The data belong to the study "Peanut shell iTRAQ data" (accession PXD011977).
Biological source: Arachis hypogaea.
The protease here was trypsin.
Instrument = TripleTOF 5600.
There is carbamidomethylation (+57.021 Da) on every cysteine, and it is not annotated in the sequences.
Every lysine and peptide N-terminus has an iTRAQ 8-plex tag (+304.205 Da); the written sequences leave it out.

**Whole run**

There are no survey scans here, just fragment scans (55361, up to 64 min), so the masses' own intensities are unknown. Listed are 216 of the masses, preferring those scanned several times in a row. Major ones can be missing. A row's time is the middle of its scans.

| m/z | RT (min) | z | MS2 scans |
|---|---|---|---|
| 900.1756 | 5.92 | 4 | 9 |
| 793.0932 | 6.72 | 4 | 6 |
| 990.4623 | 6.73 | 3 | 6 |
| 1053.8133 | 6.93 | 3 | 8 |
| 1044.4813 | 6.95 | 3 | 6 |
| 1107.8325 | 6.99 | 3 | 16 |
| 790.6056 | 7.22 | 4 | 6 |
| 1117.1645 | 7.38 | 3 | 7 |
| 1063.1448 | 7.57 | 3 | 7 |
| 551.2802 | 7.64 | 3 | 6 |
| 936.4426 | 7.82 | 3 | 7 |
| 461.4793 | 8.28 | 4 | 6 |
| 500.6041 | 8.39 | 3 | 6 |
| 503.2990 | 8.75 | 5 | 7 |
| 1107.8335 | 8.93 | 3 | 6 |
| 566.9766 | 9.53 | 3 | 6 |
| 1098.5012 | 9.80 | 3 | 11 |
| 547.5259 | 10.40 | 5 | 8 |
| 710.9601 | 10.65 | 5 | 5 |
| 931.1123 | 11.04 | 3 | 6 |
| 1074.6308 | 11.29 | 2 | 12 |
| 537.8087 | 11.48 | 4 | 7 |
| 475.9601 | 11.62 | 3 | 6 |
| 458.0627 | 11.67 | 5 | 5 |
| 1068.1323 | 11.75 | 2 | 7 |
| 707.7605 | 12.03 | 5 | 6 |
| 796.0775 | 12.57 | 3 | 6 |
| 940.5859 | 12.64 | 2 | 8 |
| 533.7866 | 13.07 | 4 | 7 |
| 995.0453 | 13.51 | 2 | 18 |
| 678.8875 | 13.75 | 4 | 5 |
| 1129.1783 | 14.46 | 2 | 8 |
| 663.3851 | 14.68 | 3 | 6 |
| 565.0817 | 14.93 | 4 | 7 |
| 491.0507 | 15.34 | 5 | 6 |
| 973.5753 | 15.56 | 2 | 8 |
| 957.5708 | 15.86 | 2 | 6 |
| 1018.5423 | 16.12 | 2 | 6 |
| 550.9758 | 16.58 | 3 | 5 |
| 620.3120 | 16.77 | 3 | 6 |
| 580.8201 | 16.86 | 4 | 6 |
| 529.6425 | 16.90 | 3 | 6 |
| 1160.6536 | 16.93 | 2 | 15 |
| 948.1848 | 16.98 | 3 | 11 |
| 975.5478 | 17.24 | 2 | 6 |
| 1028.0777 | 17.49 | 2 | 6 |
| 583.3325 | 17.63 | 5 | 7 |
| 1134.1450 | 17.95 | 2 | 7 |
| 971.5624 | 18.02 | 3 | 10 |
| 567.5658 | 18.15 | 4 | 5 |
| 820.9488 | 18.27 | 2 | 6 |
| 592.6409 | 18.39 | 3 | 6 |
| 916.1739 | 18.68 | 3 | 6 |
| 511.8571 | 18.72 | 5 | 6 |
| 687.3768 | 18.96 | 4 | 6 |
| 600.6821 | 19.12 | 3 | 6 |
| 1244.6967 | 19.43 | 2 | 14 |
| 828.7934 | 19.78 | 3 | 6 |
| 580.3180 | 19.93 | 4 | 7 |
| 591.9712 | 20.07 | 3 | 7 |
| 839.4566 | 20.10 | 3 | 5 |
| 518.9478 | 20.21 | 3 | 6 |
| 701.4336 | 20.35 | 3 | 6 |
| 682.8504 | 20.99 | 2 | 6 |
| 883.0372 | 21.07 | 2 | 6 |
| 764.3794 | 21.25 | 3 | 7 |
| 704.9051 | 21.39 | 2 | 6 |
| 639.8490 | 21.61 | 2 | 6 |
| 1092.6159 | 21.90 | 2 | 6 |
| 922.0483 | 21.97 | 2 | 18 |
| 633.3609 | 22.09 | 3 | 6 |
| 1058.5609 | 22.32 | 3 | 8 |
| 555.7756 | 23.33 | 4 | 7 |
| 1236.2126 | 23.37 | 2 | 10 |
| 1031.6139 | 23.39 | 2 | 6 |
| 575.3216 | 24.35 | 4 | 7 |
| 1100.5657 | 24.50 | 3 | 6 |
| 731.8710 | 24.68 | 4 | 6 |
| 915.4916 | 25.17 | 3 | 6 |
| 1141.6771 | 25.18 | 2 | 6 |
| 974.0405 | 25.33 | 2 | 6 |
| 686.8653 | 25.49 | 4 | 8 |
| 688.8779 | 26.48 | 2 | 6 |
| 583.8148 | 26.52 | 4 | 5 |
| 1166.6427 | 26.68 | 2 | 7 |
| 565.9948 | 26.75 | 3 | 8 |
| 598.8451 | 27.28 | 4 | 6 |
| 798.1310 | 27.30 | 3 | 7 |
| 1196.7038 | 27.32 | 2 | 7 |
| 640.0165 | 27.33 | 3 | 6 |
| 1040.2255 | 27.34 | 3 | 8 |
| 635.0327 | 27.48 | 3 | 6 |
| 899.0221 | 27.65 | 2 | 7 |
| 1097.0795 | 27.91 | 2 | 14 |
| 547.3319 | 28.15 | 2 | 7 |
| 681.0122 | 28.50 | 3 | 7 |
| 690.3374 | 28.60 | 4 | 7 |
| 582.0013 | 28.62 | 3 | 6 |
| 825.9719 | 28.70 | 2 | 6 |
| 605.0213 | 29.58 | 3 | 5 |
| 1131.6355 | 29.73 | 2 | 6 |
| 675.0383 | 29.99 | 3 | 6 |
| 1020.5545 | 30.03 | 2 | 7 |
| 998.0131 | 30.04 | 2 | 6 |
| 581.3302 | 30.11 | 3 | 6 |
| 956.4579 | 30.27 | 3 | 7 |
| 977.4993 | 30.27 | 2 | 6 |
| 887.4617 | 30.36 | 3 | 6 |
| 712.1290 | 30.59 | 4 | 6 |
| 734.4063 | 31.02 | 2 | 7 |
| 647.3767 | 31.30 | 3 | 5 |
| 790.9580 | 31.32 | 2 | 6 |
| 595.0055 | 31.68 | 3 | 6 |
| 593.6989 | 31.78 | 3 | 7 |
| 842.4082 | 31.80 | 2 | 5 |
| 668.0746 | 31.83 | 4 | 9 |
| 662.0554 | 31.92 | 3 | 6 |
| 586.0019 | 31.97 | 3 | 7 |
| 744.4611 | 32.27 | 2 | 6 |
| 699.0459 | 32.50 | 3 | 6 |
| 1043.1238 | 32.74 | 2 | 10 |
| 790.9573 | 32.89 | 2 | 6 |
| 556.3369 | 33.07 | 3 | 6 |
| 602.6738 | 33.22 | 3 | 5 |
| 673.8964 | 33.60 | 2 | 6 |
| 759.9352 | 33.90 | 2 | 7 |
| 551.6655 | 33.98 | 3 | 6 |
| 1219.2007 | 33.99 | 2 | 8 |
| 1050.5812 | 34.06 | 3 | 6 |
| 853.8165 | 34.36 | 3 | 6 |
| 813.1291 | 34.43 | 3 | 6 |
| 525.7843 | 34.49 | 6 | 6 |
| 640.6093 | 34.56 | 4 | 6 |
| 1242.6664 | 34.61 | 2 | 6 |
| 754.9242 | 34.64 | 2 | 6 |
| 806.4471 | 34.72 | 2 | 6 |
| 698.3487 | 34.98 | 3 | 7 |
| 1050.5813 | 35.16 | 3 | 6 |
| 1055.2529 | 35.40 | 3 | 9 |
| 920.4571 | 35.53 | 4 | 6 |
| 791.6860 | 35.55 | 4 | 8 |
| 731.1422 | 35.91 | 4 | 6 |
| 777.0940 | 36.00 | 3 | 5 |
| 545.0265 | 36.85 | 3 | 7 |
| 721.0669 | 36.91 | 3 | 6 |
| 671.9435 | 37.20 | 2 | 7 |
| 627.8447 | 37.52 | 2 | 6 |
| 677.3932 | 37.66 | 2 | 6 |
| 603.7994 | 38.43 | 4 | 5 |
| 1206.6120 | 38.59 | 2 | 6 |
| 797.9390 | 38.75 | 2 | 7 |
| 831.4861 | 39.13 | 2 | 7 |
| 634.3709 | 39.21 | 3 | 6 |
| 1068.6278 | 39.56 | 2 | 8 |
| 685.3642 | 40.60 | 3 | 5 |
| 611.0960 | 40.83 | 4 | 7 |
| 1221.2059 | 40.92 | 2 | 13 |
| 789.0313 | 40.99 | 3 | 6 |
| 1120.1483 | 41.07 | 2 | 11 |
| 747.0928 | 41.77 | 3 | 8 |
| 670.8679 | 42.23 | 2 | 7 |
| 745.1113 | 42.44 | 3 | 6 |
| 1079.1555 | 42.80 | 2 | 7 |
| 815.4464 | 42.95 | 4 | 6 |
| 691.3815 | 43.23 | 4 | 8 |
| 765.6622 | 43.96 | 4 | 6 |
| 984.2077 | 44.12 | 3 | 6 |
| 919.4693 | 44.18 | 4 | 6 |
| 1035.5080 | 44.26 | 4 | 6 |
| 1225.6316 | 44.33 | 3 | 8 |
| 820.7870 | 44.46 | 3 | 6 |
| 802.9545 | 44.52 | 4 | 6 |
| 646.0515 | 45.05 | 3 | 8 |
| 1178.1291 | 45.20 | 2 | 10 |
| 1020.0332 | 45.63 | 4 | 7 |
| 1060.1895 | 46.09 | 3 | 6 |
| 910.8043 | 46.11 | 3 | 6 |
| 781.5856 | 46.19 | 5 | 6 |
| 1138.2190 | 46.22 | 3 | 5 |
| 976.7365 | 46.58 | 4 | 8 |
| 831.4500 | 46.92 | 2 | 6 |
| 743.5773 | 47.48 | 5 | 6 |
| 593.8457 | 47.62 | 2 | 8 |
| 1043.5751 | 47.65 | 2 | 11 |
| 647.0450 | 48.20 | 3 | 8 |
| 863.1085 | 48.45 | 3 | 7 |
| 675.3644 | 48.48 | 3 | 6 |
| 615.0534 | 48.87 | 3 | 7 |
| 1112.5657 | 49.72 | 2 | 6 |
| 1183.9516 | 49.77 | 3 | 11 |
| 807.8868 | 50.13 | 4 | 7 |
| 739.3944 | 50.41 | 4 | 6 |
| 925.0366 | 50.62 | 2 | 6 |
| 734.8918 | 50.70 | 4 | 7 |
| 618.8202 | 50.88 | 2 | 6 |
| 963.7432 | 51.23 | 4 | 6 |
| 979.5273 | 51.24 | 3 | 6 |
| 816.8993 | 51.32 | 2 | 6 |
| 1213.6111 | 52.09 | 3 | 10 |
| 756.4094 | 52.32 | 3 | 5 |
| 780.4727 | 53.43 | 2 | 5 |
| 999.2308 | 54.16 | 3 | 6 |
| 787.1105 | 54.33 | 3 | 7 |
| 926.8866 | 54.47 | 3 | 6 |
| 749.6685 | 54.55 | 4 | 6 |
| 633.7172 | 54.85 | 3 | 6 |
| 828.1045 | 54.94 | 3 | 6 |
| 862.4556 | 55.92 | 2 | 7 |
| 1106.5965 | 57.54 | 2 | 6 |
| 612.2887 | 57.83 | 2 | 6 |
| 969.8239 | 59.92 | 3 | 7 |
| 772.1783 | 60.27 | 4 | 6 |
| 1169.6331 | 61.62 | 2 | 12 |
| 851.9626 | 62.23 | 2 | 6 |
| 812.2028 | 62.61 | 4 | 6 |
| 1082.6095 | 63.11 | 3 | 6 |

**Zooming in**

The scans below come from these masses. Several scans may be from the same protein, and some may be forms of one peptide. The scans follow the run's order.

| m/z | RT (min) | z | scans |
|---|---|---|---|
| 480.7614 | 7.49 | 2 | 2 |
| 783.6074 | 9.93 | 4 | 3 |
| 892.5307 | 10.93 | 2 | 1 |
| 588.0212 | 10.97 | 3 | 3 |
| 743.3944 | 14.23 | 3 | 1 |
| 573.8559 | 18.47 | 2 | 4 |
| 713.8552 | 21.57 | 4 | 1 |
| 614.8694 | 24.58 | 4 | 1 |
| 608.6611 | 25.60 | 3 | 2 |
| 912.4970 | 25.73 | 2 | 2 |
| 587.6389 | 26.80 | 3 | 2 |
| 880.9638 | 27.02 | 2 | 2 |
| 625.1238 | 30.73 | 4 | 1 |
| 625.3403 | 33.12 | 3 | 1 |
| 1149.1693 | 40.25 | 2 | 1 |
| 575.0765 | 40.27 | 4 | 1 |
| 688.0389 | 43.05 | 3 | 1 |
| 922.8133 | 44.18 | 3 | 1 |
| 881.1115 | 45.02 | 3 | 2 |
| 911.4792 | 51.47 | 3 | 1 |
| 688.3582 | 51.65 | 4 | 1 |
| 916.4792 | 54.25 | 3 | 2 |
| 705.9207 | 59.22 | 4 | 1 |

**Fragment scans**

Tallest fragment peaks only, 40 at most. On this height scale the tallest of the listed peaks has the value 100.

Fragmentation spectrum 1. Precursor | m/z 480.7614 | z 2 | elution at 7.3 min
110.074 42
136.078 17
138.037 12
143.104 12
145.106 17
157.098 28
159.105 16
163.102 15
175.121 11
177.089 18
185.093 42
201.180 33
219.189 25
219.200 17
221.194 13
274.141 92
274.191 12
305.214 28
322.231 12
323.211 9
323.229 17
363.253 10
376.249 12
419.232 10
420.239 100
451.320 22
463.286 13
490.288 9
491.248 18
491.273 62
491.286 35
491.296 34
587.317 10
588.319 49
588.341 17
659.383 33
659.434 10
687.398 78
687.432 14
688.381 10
Identified fragments:
y2 +SA 177.089
y3 +P 274.141
b1 +D 420.239
b2 +A 491.273
b3 +P 588.319
b4 +V 687.398
a2 463.286
intact tag 305.214
Peptide call: DAPVPSA
Posterior probability: 95%
Alternative assignments: -

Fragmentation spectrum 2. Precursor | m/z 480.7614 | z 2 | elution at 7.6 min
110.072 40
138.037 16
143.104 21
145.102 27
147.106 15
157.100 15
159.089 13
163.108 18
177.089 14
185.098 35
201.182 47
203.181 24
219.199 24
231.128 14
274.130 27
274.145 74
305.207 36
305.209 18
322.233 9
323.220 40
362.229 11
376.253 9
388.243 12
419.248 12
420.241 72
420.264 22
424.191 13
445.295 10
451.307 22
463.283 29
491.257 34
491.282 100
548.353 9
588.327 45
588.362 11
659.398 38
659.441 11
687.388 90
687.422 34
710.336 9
Same precursor as scan 1 and at about the same time. Recurring here: scan 1's b1, b2, b3, b4, y2 and y3.
Identified fragments:
y2 +SA 177.089
y3 +P 274.145
b1 +D 420.241
b2 +A 491.282
b3 +P 588.327
b4 +V 687.388
a2 463.283
Peptide call: DAPVPSA
Posterior probability: 95%
Alternative assignments: -

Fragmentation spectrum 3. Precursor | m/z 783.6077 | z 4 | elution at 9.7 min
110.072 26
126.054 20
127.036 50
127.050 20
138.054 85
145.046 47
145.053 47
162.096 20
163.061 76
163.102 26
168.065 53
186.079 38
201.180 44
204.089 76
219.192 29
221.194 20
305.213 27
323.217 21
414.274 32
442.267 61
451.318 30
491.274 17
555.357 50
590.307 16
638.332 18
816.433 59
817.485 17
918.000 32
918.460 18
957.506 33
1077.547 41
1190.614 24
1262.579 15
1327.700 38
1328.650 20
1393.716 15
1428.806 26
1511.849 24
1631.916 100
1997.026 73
Identified fragments: -
Peptide call: unidentified

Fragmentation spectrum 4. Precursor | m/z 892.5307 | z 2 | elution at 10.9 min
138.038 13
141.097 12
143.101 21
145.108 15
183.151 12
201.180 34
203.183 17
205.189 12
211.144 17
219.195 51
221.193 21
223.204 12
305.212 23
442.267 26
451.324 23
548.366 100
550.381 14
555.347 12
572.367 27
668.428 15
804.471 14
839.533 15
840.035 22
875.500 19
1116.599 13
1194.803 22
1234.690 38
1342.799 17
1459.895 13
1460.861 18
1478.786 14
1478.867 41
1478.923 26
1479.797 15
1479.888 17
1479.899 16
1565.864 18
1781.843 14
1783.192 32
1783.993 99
Identified fragments:
y1 +K 451.324
y2 +V 550.381
y8 1116.599
y10 +II 1342.799
b1 +H 442.267
b2 +I 555.347
b3 +I 668.428
b9 1234.690
intact tag 305.212
Peptide call: HIIIATGSDVK plus a sodium ion in place of a proton (+21.982 Da), site not determined
Posterior probability: 90%
Alternative assignments: -

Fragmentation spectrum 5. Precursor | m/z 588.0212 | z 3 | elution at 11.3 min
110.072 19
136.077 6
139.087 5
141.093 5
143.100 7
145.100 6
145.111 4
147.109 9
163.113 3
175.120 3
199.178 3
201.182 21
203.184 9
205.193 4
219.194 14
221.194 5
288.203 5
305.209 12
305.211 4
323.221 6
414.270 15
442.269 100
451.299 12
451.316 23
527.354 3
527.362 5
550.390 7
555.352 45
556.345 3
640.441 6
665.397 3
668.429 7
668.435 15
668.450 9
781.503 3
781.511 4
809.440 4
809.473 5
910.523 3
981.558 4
Compared with scan 4, the neutral mass is about 22.01 Da lighter. Recurring here: scan 4's b1, b2, b3, y1 and y2.
Identified fragments:
y1 +K 451.316
y2 +V 550.390
y3 +D 665.397
y5 +GS 809.473
y6 +T 910.523
y7 +A 981.558
b1 +H 442.269
b2 +I 555.352
b3 +I 668.435
b4 +I 781.511
a1 414.270
a2 527.362
a3 640.441
imm H 110.072
intact tag 305.211
Peptide call: HIIIATGSDVK
Posterior probability: 99%
Alternative assignments: -

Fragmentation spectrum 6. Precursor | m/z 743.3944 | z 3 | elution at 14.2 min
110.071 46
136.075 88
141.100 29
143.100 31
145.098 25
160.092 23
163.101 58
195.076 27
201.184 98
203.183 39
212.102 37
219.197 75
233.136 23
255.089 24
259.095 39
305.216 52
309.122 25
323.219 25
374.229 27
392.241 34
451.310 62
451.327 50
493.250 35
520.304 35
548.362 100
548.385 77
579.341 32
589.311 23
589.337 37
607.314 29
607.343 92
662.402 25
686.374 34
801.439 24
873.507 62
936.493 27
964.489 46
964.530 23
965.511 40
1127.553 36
Identified fragments:
y1 +K 451.310
y2 +P 548.362
y3 +N 662.402
y5 +PN 873.507
b1 +S 392.241
b2 +Q 520.304
b3 +S 607.343
b5 +PP 801.439
b6 +Y 964.489
b7 +Y 1127.553
b3-H2O 589.311
b4-H2O 686.374
a3 579.341
a6 936.493
imm Y 136.075
Peptide call: SQSPPYYLNPNNPK selected as M+1
Posterior probability: 50%
Alternative assignments: SQSPPYYLN(deam)PNNPK (45%)
A deamidated peptide is hard to tell from a heavier isotope of the unmodified one.

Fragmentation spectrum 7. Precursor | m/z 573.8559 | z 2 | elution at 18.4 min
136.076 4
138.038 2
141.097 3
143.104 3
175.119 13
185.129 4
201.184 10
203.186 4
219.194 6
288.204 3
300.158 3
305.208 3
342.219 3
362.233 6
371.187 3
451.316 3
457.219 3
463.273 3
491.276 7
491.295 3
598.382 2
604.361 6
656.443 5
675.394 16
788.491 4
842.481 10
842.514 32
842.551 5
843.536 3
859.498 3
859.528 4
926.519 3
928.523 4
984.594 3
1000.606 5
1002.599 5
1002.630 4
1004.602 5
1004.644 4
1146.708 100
Identified fragments:
y1 +R 175.119
y2 +L 288.204
y6 656.443
b1 +G 362.233
b2 +E 491.276
b3 +L 604.361
b4 +A 675.394
b5 +I 788.491
b6 +A 859.528
y3-NH3 342.219
a2 463.273
precursor 1146.708
Peptide call: GELAIALR
Posterior probability: 99%
Alternative assignments: -

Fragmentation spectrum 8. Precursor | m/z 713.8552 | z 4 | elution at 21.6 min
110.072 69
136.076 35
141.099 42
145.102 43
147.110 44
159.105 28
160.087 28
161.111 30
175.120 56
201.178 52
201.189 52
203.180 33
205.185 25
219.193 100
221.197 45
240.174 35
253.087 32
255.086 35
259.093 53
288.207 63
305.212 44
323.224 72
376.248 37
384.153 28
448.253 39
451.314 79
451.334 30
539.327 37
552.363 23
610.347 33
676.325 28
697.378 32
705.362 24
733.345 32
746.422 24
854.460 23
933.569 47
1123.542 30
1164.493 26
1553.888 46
Identified fragments:
y1 +K 451.314
y2 +T 552.363
y7²⁺ 448.253
imm H 110.072
intact tag 305.212
Peptide call: GGGGGGAGSDHQSDASPVSAAAGSGTK selected as M+1
Posterior probability: 45%
Alternative assignments: PLAESPAPPYSGSTTSGSGAGTANAGSR (15%)
More than one peptide fits the precursor and some of the fragments.

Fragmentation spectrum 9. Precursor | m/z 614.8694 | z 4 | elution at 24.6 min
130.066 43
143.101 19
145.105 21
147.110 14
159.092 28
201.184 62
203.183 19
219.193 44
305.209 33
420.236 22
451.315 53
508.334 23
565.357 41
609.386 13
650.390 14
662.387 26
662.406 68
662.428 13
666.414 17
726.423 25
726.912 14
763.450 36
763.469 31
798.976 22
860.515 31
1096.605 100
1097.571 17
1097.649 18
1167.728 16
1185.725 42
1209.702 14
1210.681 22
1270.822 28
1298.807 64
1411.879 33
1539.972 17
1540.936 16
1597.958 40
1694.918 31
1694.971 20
Identified fragments:
y1 +K 451.315
y2 +G 508.334
y3 +T 609.386
y4 +G 666.414
y5 +P 763.469
y6 +P 860.515
b8 1185.725
b9 +L 1298.807
b10 +I 1411.879
b11 +Q 1539.972
b12²⁺ +G 798.976
b8-H2O 1167.728
intact tag 305.209
Peptide call: SVLQRPISLIQGPPGTGK
Posterior probability: 99%
Alternative assignments: -

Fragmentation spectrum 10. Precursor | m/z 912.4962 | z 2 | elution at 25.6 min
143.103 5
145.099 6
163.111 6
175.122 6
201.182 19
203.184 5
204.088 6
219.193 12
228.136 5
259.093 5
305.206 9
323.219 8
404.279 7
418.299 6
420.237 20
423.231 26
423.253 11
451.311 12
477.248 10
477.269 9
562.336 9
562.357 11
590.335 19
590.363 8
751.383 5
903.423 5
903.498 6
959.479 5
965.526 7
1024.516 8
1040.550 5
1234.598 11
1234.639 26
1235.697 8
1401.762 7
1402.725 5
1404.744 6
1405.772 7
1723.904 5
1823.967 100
Identified fragments:
y1 +R 175.122
y3 +FT 423.231
y7 751.383
y10 +TTA 1024.516
y12 +PL 1234.639
y14 +GI 1404.744
b1 +N(deam) 420.237
b2 +G 477.269
b3 +I 590.335
b12 1401.762
a3 562.357
precursor-H2O²⁺ 903.498
Peptide call: N(deam)GIPLTTAAAAN(deam)FTR
Posterior probability: 99%
Alternative assignments: -

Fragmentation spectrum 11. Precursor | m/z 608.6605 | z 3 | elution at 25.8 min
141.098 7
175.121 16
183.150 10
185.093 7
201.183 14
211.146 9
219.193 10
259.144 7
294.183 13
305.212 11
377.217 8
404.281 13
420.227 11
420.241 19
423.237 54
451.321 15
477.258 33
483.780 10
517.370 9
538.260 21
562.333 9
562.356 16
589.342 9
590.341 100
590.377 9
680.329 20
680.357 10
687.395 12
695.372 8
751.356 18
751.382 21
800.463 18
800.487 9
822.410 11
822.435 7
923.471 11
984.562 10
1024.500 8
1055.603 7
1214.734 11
The same neutral mass as scan 10, at another charge and at about the same time. Shared peaks include that scan's b1, b2, b3, y1, y3, y7 and y10.
Identified fragments:
y1 +R 175.121
y3 +FT 423.237
y4 +N(deam) 538.260
y6 +AA 680.329
y7 +A 751.382
y8 +A 822.410
y9 +T 923.471
y10 +T 1024.500
b1 +N(deam) 420.241
b2 +G 477.258
b3 +I 590.341
b4 +P 687.395
b5 +L 800.487
y2-NH3 259.144
b7-H2O 984.562
b8-H2O 1055.603
a3 562.356
internal-IP-CO 183.150
internal-IP 211.146
intact tag 305.212
Peptide call: N(deam)GIPLTTAAAAN(deam)FTR
Posterior probability: 99%
Alternative assignments: -

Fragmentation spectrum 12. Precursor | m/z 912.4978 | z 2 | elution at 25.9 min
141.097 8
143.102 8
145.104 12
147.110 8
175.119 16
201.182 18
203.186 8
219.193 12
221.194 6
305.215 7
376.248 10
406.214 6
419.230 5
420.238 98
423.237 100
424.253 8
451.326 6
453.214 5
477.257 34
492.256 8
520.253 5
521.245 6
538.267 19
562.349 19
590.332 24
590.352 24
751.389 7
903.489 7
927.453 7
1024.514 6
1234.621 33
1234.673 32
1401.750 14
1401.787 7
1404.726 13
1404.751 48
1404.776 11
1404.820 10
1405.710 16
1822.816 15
Same precursor as scan 10 and at about the same time. Recurring here: that scan's b1, b2, b12, y1, y3, y10, y12 and y14.
Identified fragments:
y1 +R 175.119
y3 +FT 423.237
y4 +N(deam) 538.267
y10 1024.514
y12 +PL 1234.621
y14 +GI 1404.751
b1 +N(deam) 420.238
b2 +G 477.257
b3 +I 590.352
b12 1401.750
y3-NH3 406.214
y4-H2O 520.253
y4-NH3 521.245
a3 562.349
precursor-H2O²⁺ 903.489
intact tag 305.215
Peptide call: N(deam)GIPLTTAAAAN(deam)FTR
Posterior probability: 99%
Alternative assignments: -

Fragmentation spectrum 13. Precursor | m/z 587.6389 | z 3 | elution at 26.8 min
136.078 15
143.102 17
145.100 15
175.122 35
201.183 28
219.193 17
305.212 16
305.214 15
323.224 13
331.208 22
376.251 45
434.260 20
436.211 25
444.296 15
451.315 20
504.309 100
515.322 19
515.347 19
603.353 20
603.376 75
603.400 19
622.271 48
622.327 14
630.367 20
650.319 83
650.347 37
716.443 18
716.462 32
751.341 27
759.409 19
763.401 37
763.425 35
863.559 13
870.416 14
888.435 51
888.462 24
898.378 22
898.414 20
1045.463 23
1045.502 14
Identified fragments:
y1 +R 175.122
y4 +SSS 436.211
y6 +GE 622.271
y8 +FE 898.378
y9 +F 1045.463
b1 +A 376.251
b2 +Q 504.309
b3 +V 603.376
b4 +I 716.462
intact tag 305.214
Peptide call: AQVIFFEGESSSR
Posterior probability: 99%
Alternative assignments: -

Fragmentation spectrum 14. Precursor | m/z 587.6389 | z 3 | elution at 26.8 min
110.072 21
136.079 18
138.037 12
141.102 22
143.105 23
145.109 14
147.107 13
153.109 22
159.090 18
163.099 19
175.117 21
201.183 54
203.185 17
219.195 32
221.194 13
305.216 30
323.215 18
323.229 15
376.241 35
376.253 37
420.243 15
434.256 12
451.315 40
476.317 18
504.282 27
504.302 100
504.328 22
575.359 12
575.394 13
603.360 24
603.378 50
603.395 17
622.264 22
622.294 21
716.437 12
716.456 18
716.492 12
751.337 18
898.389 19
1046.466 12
Same precursor as scan 13 and at about the same time. Shared peaks include that scan's b1, b2, b3, b4, y1 and y8.
Identified fragments:
y1 +R 175.117
y8 898.389
b1 +A 376.253
b2 +Q 504.302
b3 +V 603.378
b4 +I 716.456
a2 476.317
Peptide call: AQVIFFEGESSSR
Posterior probability: 99%
Alternative assignments: -

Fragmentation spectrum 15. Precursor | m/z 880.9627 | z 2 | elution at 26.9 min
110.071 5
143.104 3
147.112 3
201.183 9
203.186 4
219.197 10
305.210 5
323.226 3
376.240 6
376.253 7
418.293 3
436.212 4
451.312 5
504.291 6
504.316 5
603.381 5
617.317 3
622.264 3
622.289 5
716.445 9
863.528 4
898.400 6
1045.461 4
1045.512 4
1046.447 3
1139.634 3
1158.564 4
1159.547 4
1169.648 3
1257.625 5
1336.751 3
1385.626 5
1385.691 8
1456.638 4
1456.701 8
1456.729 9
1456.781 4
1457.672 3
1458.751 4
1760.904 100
Same neutral mass as scan 13, at another charge and at about the same time. The peaks in common include that scan's b1, b2, b3, y4 and y9.
Identified fragments:
y4 436.212
y6 +GE 622.289
y8 +FE 898.400
y9 +F 1045.461
y10 +I 1158.564
y11 +V 1257.625
y12 +Q 1385.691
b1 +A 376.253
b2 +Q 504.316
b3 +V 603.381
b5 +IF 863.528
b7 +FE 1139.634
Peptide call: AQVIFFEGESSSR
Posterior probability: 99%
Alternative assignments: -

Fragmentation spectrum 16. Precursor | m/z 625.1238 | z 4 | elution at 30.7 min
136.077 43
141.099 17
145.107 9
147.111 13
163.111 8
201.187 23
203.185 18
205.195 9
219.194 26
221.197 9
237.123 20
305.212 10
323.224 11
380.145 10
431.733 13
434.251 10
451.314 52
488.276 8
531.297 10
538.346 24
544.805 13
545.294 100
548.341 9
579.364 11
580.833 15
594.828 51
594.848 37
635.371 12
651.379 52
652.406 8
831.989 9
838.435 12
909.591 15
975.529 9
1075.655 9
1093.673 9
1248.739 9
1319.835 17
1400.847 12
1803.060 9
Identified fragments: -
Peptide call: unassigned

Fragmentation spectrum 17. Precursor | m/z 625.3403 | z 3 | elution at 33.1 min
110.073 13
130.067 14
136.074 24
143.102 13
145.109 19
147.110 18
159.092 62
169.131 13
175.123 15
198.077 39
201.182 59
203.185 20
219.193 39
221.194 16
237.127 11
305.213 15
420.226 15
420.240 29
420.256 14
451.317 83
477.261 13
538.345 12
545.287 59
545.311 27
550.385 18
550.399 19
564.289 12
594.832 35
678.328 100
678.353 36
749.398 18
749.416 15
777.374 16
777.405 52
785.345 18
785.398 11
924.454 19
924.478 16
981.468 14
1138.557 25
Identified fragments:
y1 +K 451.317
y2 +V 550.385
b1 +D 420.240
b2 +G 477.261
b3 +S 564.289
b4 +N 678.328
b5 +V 777.405
b6 +F 924.478
b8 +VD 1138.557
imm W 159.092
intact tag 305.213
Peptide call: DGSNVFVDWVK
Posterior probability: 99%
Alternative assignments: -

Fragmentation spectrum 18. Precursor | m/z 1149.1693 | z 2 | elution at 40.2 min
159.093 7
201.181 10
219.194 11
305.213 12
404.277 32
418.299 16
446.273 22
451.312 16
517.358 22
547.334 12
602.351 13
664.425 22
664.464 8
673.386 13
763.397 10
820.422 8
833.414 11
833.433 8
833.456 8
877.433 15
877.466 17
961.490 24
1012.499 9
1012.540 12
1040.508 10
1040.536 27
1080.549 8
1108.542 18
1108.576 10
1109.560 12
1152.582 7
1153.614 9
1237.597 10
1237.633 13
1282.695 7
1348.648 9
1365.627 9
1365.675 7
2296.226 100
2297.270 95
Identified fragments:
y1 +K 451.312
b1 +V 404.277
b2 +I 517.358
b3 +F 664.425
intact tag 305.213
Peptide call: VIFPDSEEQLVTLAK
Posterior probability: 90%
Alternative assignments: -

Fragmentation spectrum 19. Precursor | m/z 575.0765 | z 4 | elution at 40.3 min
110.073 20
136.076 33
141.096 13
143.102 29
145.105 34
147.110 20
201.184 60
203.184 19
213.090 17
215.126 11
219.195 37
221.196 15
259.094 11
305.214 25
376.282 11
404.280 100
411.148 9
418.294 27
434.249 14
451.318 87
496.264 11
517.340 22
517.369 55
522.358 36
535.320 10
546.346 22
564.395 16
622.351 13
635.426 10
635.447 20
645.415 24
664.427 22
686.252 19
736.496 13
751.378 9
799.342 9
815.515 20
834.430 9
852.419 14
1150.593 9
The same neutral mass as scan 18, at another charge and at about the same time. The peaks in common include that scan's b1, b2, b3 and y1.
Identified fragments:
y1 +K 451.318
y2 +A 522.358
y3 +L 635.447
y4 +T 736.496
b1 +V 404.280
b2 +I 517.369
b3 +F 664.427
a1 376.282
intact tag 305.214
Peptide call: VIFPDSEEQLVTLAK
Posterior probability: 99%
Alternative assignments: -

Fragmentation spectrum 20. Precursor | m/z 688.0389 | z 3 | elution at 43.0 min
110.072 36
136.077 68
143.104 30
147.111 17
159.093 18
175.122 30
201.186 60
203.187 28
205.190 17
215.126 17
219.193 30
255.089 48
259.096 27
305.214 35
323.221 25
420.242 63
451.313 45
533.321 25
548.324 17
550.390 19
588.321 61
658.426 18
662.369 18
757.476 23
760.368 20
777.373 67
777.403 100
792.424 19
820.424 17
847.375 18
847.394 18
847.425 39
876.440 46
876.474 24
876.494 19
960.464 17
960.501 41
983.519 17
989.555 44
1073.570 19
Identified fragments:
y1 +R 175.122
y4 +HLY 588.321
y6 +GD 760.368
y7 +S 847.394
y8 +L 960.501
y9 +I 1073.570
b1 +D 420.242
b2 +I 533.321
b3 +E 662.369
b4 +D 777.403
b5 +V 876.474
b6 +L 989.555
imm H 110.072
imm Y 136.077
intact tag 305.214
Peptide call: DIEDVLILSGDHLYR
Posterior probability: 99%
Alternative assignments: -

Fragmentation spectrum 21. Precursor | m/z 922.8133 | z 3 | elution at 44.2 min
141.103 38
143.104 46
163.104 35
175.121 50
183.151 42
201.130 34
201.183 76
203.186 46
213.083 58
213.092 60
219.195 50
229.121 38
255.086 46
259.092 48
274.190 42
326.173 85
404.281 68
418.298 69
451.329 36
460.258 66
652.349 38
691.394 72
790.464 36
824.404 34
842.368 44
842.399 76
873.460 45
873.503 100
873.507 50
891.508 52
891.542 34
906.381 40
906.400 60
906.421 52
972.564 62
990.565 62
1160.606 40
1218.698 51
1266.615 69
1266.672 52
Identified fragments:
y1 +R 175.121
y2 +V 274.190
y4 +GE 460.258
y8 906.400
b1 +I 418.298
b4 +GSE 691.394
b5 +V 790.464
b6 +T 891.508
b7 +V 990.565
b9 +VE 1218.698
y8-CH4SO 842.399
b6-H2O 873.503
b7-H2O 972.564
internal-PDI 326.173
Peptide call: IGSEVTVVEFAPDIVPSM(ox)DGEVR
Posterior probability: 90%
Alternative assignments: -

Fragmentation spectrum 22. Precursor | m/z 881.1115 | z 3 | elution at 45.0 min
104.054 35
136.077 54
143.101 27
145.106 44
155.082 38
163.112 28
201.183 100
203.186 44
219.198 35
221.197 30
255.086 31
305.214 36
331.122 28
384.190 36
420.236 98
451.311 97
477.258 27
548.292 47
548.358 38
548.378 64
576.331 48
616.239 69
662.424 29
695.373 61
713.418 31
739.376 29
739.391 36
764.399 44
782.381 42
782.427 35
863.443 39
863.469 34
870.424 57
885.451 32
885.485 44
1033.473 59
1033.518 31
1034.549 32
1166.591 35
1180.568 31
Identified fragments:
y1 +K 451.311
y3 +DF 713.418
y5 +GD 885.451
b1 +D 420.236
b2 +Q 548.292
b3 +F 695.373
b4 +S 782.381
b8 1166.591
b4-H2O 764.399
b5-H2O 863.469
internal-SQD 331.122
imm M 104.054
Peptide call: DQFSVPGMSQDFLGDDFK
Posterior probability: 90%
Alternative assignments: -

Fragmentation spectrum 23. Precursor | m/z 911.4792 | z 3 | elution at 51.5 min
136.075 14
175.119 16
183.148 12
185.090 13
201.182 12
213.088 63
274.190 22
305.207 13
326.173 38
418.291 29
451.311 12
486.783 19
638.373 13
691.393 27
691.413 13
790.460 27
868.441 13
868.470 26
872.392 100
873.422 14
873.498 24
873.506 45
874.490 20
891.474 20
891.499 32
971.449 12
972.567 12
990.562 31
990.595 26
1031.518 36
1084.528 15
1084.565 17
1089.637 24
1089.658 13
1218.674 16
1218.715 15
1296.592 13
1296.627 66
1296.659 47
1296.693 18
Compared with scan 21, the neutral mass is about 34.00 Da lighter. Shared peaks include that scan's b1, b4, b5, b6, b7, b9, y1 and y2. Shifted by that mass: scan 21's y8 to 872.392.
Identified fragments:
y1 +R 175.119
y2 +V 274.190
y8 872.392
y9 +V 971.449
y10 +I 1084.528
y12 +PD 1296.627
b1 +I 418.291
b4 +GSE 691.393
b5 +V 790.460
b6 +T 891.499
b7 +V 990.562
b8 +V 1089.637
b9 +E 1218.674
b6-H2O 873.498
b7-H2O 972.567
internal-PS 185.090
intact tag 305.207
Peptide call: IGSEVTVVEFAPDIVPSMD(-h2o)GEVR
Posterior probability: 60%
Alternative assignments: IGSEVTVVEFAPDIVPS(-h2o)MDGEVR (15%); IGSEVTVVEFAPDIVPSMDGE(-h2o)VR (10%)
These differ only in where the modification sits.

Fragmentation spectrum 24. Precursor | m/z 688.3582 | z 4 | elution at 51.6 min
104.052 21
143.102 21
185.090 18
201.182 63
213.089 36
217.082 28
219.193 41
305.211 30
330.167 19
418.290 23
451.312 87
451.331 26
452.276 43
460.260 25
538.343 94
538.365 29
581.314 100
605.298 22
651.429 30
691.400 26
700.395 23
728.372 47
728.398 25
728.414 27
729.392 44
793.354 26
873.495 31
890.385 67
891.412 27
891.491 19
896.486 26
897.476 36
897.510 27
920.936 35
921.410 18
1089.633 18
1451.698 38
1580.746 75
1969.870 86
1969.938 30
Compared with scan 21, the neutral mass is about 16.01 Da lighter. Shared peaks include scan 21's b1, b4 and y4.
Identified fragments:
y4 460.260
y7 +SMD 793.354
b1 +I 418.290
b4 +GSE 691.400
b8 1089.633
b6-H2O 873.495
imm M 104.052
intact tag 305.211
Peptide call: IGSEVTVVEFAPDIVPSMDGEVR
Posterior probability: 60%
Alternative assignments: -

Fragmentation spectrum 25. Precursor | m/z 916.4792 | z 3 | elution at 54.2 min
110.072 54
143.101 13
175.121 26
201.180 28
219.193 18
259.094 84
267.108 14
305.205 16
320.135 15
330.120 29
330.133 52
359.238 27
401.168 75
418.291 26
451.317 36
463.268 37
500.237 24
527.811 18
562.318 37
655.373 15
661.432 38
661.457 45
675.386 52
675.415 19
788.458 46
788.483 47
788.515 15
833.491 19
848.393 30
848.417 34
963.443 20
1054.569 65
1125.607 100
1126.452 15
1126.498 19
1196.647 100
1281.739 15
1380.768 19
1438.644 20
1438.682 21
Identified fragments:
y1 +R 175.121
y3 +IA 359.238
y8 848.417
y9 +D 963.443
y10 +Y 1126.498
y13 +ALQ 1438.682
b3 +AGE 562.318
b4 +L 675.386
b5 +I 788.483
b6²⁺ +H 463.268
b7 +E 1054.569
b8 +A 1125.607
b9 +A 1196.647
b10²⁺ +I 655.373
b11 +A 1380.768
internal-HE 267.108
imm H 110.072
Peptide call: AGELIHEAAIALQYDASSEDIAR
Posterior probability: 99%
Alternative assignments: -

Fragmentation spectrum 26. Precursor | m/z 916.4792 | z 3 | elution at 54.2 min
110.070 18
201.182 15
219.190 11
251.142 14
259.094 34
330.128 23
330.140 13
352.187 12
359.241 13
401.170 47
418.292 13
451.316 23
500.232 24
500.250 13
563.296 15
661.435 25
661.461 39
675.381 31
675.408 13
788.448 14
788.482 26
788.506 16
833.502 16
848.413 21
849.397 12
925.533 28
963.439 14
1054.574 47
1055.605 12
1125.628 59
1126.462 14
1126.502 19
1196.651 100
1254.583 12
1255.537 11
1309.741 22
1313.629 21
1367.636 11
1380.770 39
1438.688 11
The same precursor as scan 25 and at about the same time. Recurring here: scan 25's b8, b9, b11, y3, y8, y9, y10 and y13.
Identified fragments:
y3 +IAR 359.241
y8 848.413
y9 +D 963.439
y10 +Y 1126.502
y11 +Q 1254.583
y12 +L 1367.636
y13 +A 1438.688
b4 675.408
b5 +I 788.482
b6 +H 925.533
b7 +E 1054.574
b8 +A 1125.628
b9 +A 1196.651
b10 +I 1309.741
b11 +A 1380.770
imm H 110.070
Peptide call: AGELIHEAAIALQYDASSEDIAR
Posterior probability: 99%
Alternative assignments: -

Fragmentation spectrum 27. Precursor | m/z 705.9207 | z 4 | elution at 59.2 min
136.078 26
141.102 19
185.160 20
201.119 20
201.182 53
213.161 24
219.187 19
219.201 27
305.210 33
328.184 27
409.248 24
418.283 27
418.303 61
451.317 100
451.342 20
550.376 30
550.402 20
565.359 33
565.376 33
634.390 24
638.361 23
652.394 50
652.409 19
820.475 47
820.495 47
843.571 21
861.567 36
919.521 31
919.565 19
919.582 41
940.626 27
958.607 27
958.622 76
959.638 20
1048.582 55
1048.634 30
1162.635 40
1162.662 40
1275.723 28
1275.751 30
Identified fragments:
y1 +K 451.317
y2 +V 550.376
y5 +PTI 861.567
y6 +P 958.622
b1 +L 418.303
b2 +F 565.359
b3 +S 652.394
b5 +PA 820.495
b6 +V 919.565
b7 +E 1048.582
b8 +N 1162.635
b9 +I 1275.723
y5-H2O 843.571
y6-H2O 940.626
b3-H2O 634.390
internal-LV 213.161
internal-VLD 328.184
intact tag 305.210
Peptide call: LFSPAVENILVLDFPPTIVK
Posterior probability: 99%
Alternative assignments: -

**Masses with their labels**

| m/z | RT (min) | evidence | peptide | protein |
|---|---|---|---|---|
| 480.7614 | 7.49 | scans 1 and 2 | DAPVPSA | Proteasome subunit beta (A0A445DUK2) |
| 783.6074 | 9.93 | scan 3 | unknown | - |
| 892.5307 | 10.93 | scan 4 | HIIIATGSDVK plus a sodium ion in place of a proton (+21.982 Da), site not determined | Dihydrolipoyl dehydrogenase (A0A445AW73) |
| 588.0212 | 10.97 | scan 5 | HIIIATGSDVK | Dihydrolipoyl dehydrogenase (A0A445AW73) |
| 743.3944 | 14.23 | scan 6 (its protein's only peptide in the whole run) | SQSPPYYLNPNNPK selected as M+1 (uncertain) | Pentatricopeptide repeat-containing protein (A0A445BSL7) (rests on one peptide) |
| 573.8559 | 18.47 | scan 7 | GELAIALR | Proteasome subunit beta (A0A445DUK2) |
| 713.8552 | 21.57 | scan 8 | GGGGGGAGSDHQSDASPVSAAAGSGTK selected as M+1 (only a guess) | Uncharacterized protein (A0A444WU83), if the peptide is right |
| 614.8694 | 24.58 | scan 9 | SVLQRPISLIQGPPGTGK | Uncharacterized protein (A0A444WU83) |
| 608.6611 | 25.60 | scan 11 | N(deam)GIPLTTAAAAN(deam)FTR | Proteasome subunit beta (A0A445DUK2) |
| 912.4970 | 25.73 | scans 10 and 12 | N(deam)GIPLTTAAAAN(deam)FTR | Proteasome subunit beta (A0A445DUK2) |
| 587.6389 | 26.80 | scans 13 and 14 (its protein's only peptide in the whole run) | AQVIFFEGESSSR | Thioredoxin domain-containing protein (A0A6B9VGN9) (rests on one peptide) |
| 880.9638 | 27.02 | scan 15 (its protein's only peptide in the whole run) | AQVIFFEGESSSR | Thioredoxin domain-containing protein (A0A6B9VGN9) (rests on one peptide) |
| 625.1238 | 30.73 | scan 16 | unknown | - |
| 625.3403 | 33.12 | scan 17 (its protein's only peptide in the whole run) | DGSNVFVDWVK | Isochorismatase-like domain-containing protein (A0A444ZX48) (rests on one peptide) |
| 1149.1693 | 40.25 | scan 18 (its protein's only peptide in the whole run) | VIFPDSEEQLVTLAK | Vacuolar protein sorting-associated protein 51 homolog (A0A445BM10) (rests on one peptide) |
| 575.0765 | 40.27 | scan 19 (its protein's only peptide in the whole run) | VIFPDSEEQLVTLAK | Vacuolar protein sorting-associated protein 51 homolog (A0A445BM10) (rests on one peptide) |
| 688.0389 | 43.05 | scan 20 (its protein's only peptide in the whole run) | DIEDVLILSGDHLYR | Glucose-1-phosphate adenylyltransferase (A0A445EL83) (rests on one peptide) |
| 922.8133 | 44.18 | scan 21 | IGSEVTVVEFAPDIVPSM(ox)DGEVR | Dihydrolipoyl dehydrogenase (A0A445AW73) |
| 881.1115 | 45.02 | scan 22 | DQFSVPGMSQDFLGDDFK | Uncharacterized protein (A0A444WU83) |
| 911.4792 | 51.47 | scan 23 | IGSEVTVVEFAPDIVPSMD(-h2o)GEVR (site uncertain) | Dihydrolipoyl dehydrogenase (A0A445AW73) |
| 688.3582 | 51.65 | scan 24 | IGSEVTVVEFAPDIVPSMDGEVR (uncertain) | Dihydrolipoyl dehydrogenase (A0A445AW73), if the peptide is right |
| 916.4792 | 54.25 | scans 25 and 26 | AGELIHEAAIALQYDASSEDIAR | Dihydrolipoyl dehydrogenase (A0A445AW73) |
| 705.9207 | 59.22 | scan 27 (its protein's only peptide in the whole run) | LFSPAVENILVLDFPPTIVK | Stress-response A/B barrel domain-containing protein (A0A445E527) (rests on one peptide) |

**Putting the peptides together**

- Scans 1, 2, 7, 10, 11 and 12: 3 peptides of Proteasome subunit beta (Ahy_A03g012940, A0A445DUK2). These scans cover residues 71-93 and 198-204 of its 204 residues.
- Scans 4, 5, 21, 23, 25 and 26: 3 peptides of Dihydrolipoyl dehydrogenase (Ahy_B01g055422, A0A445AW73). These scans cover residues 181-191, 238-260 and 461-483 of its 509 residues. Scan 24 may belong here too.
- Scans 9 and 22: 2 peptides of Uncharacterized protein (Ahy_Scaffold1g107042, A0A444WU83). These scans cover residues 495-512 and 1107-1124 of its 1264 residues. Scan 8 may belong here too.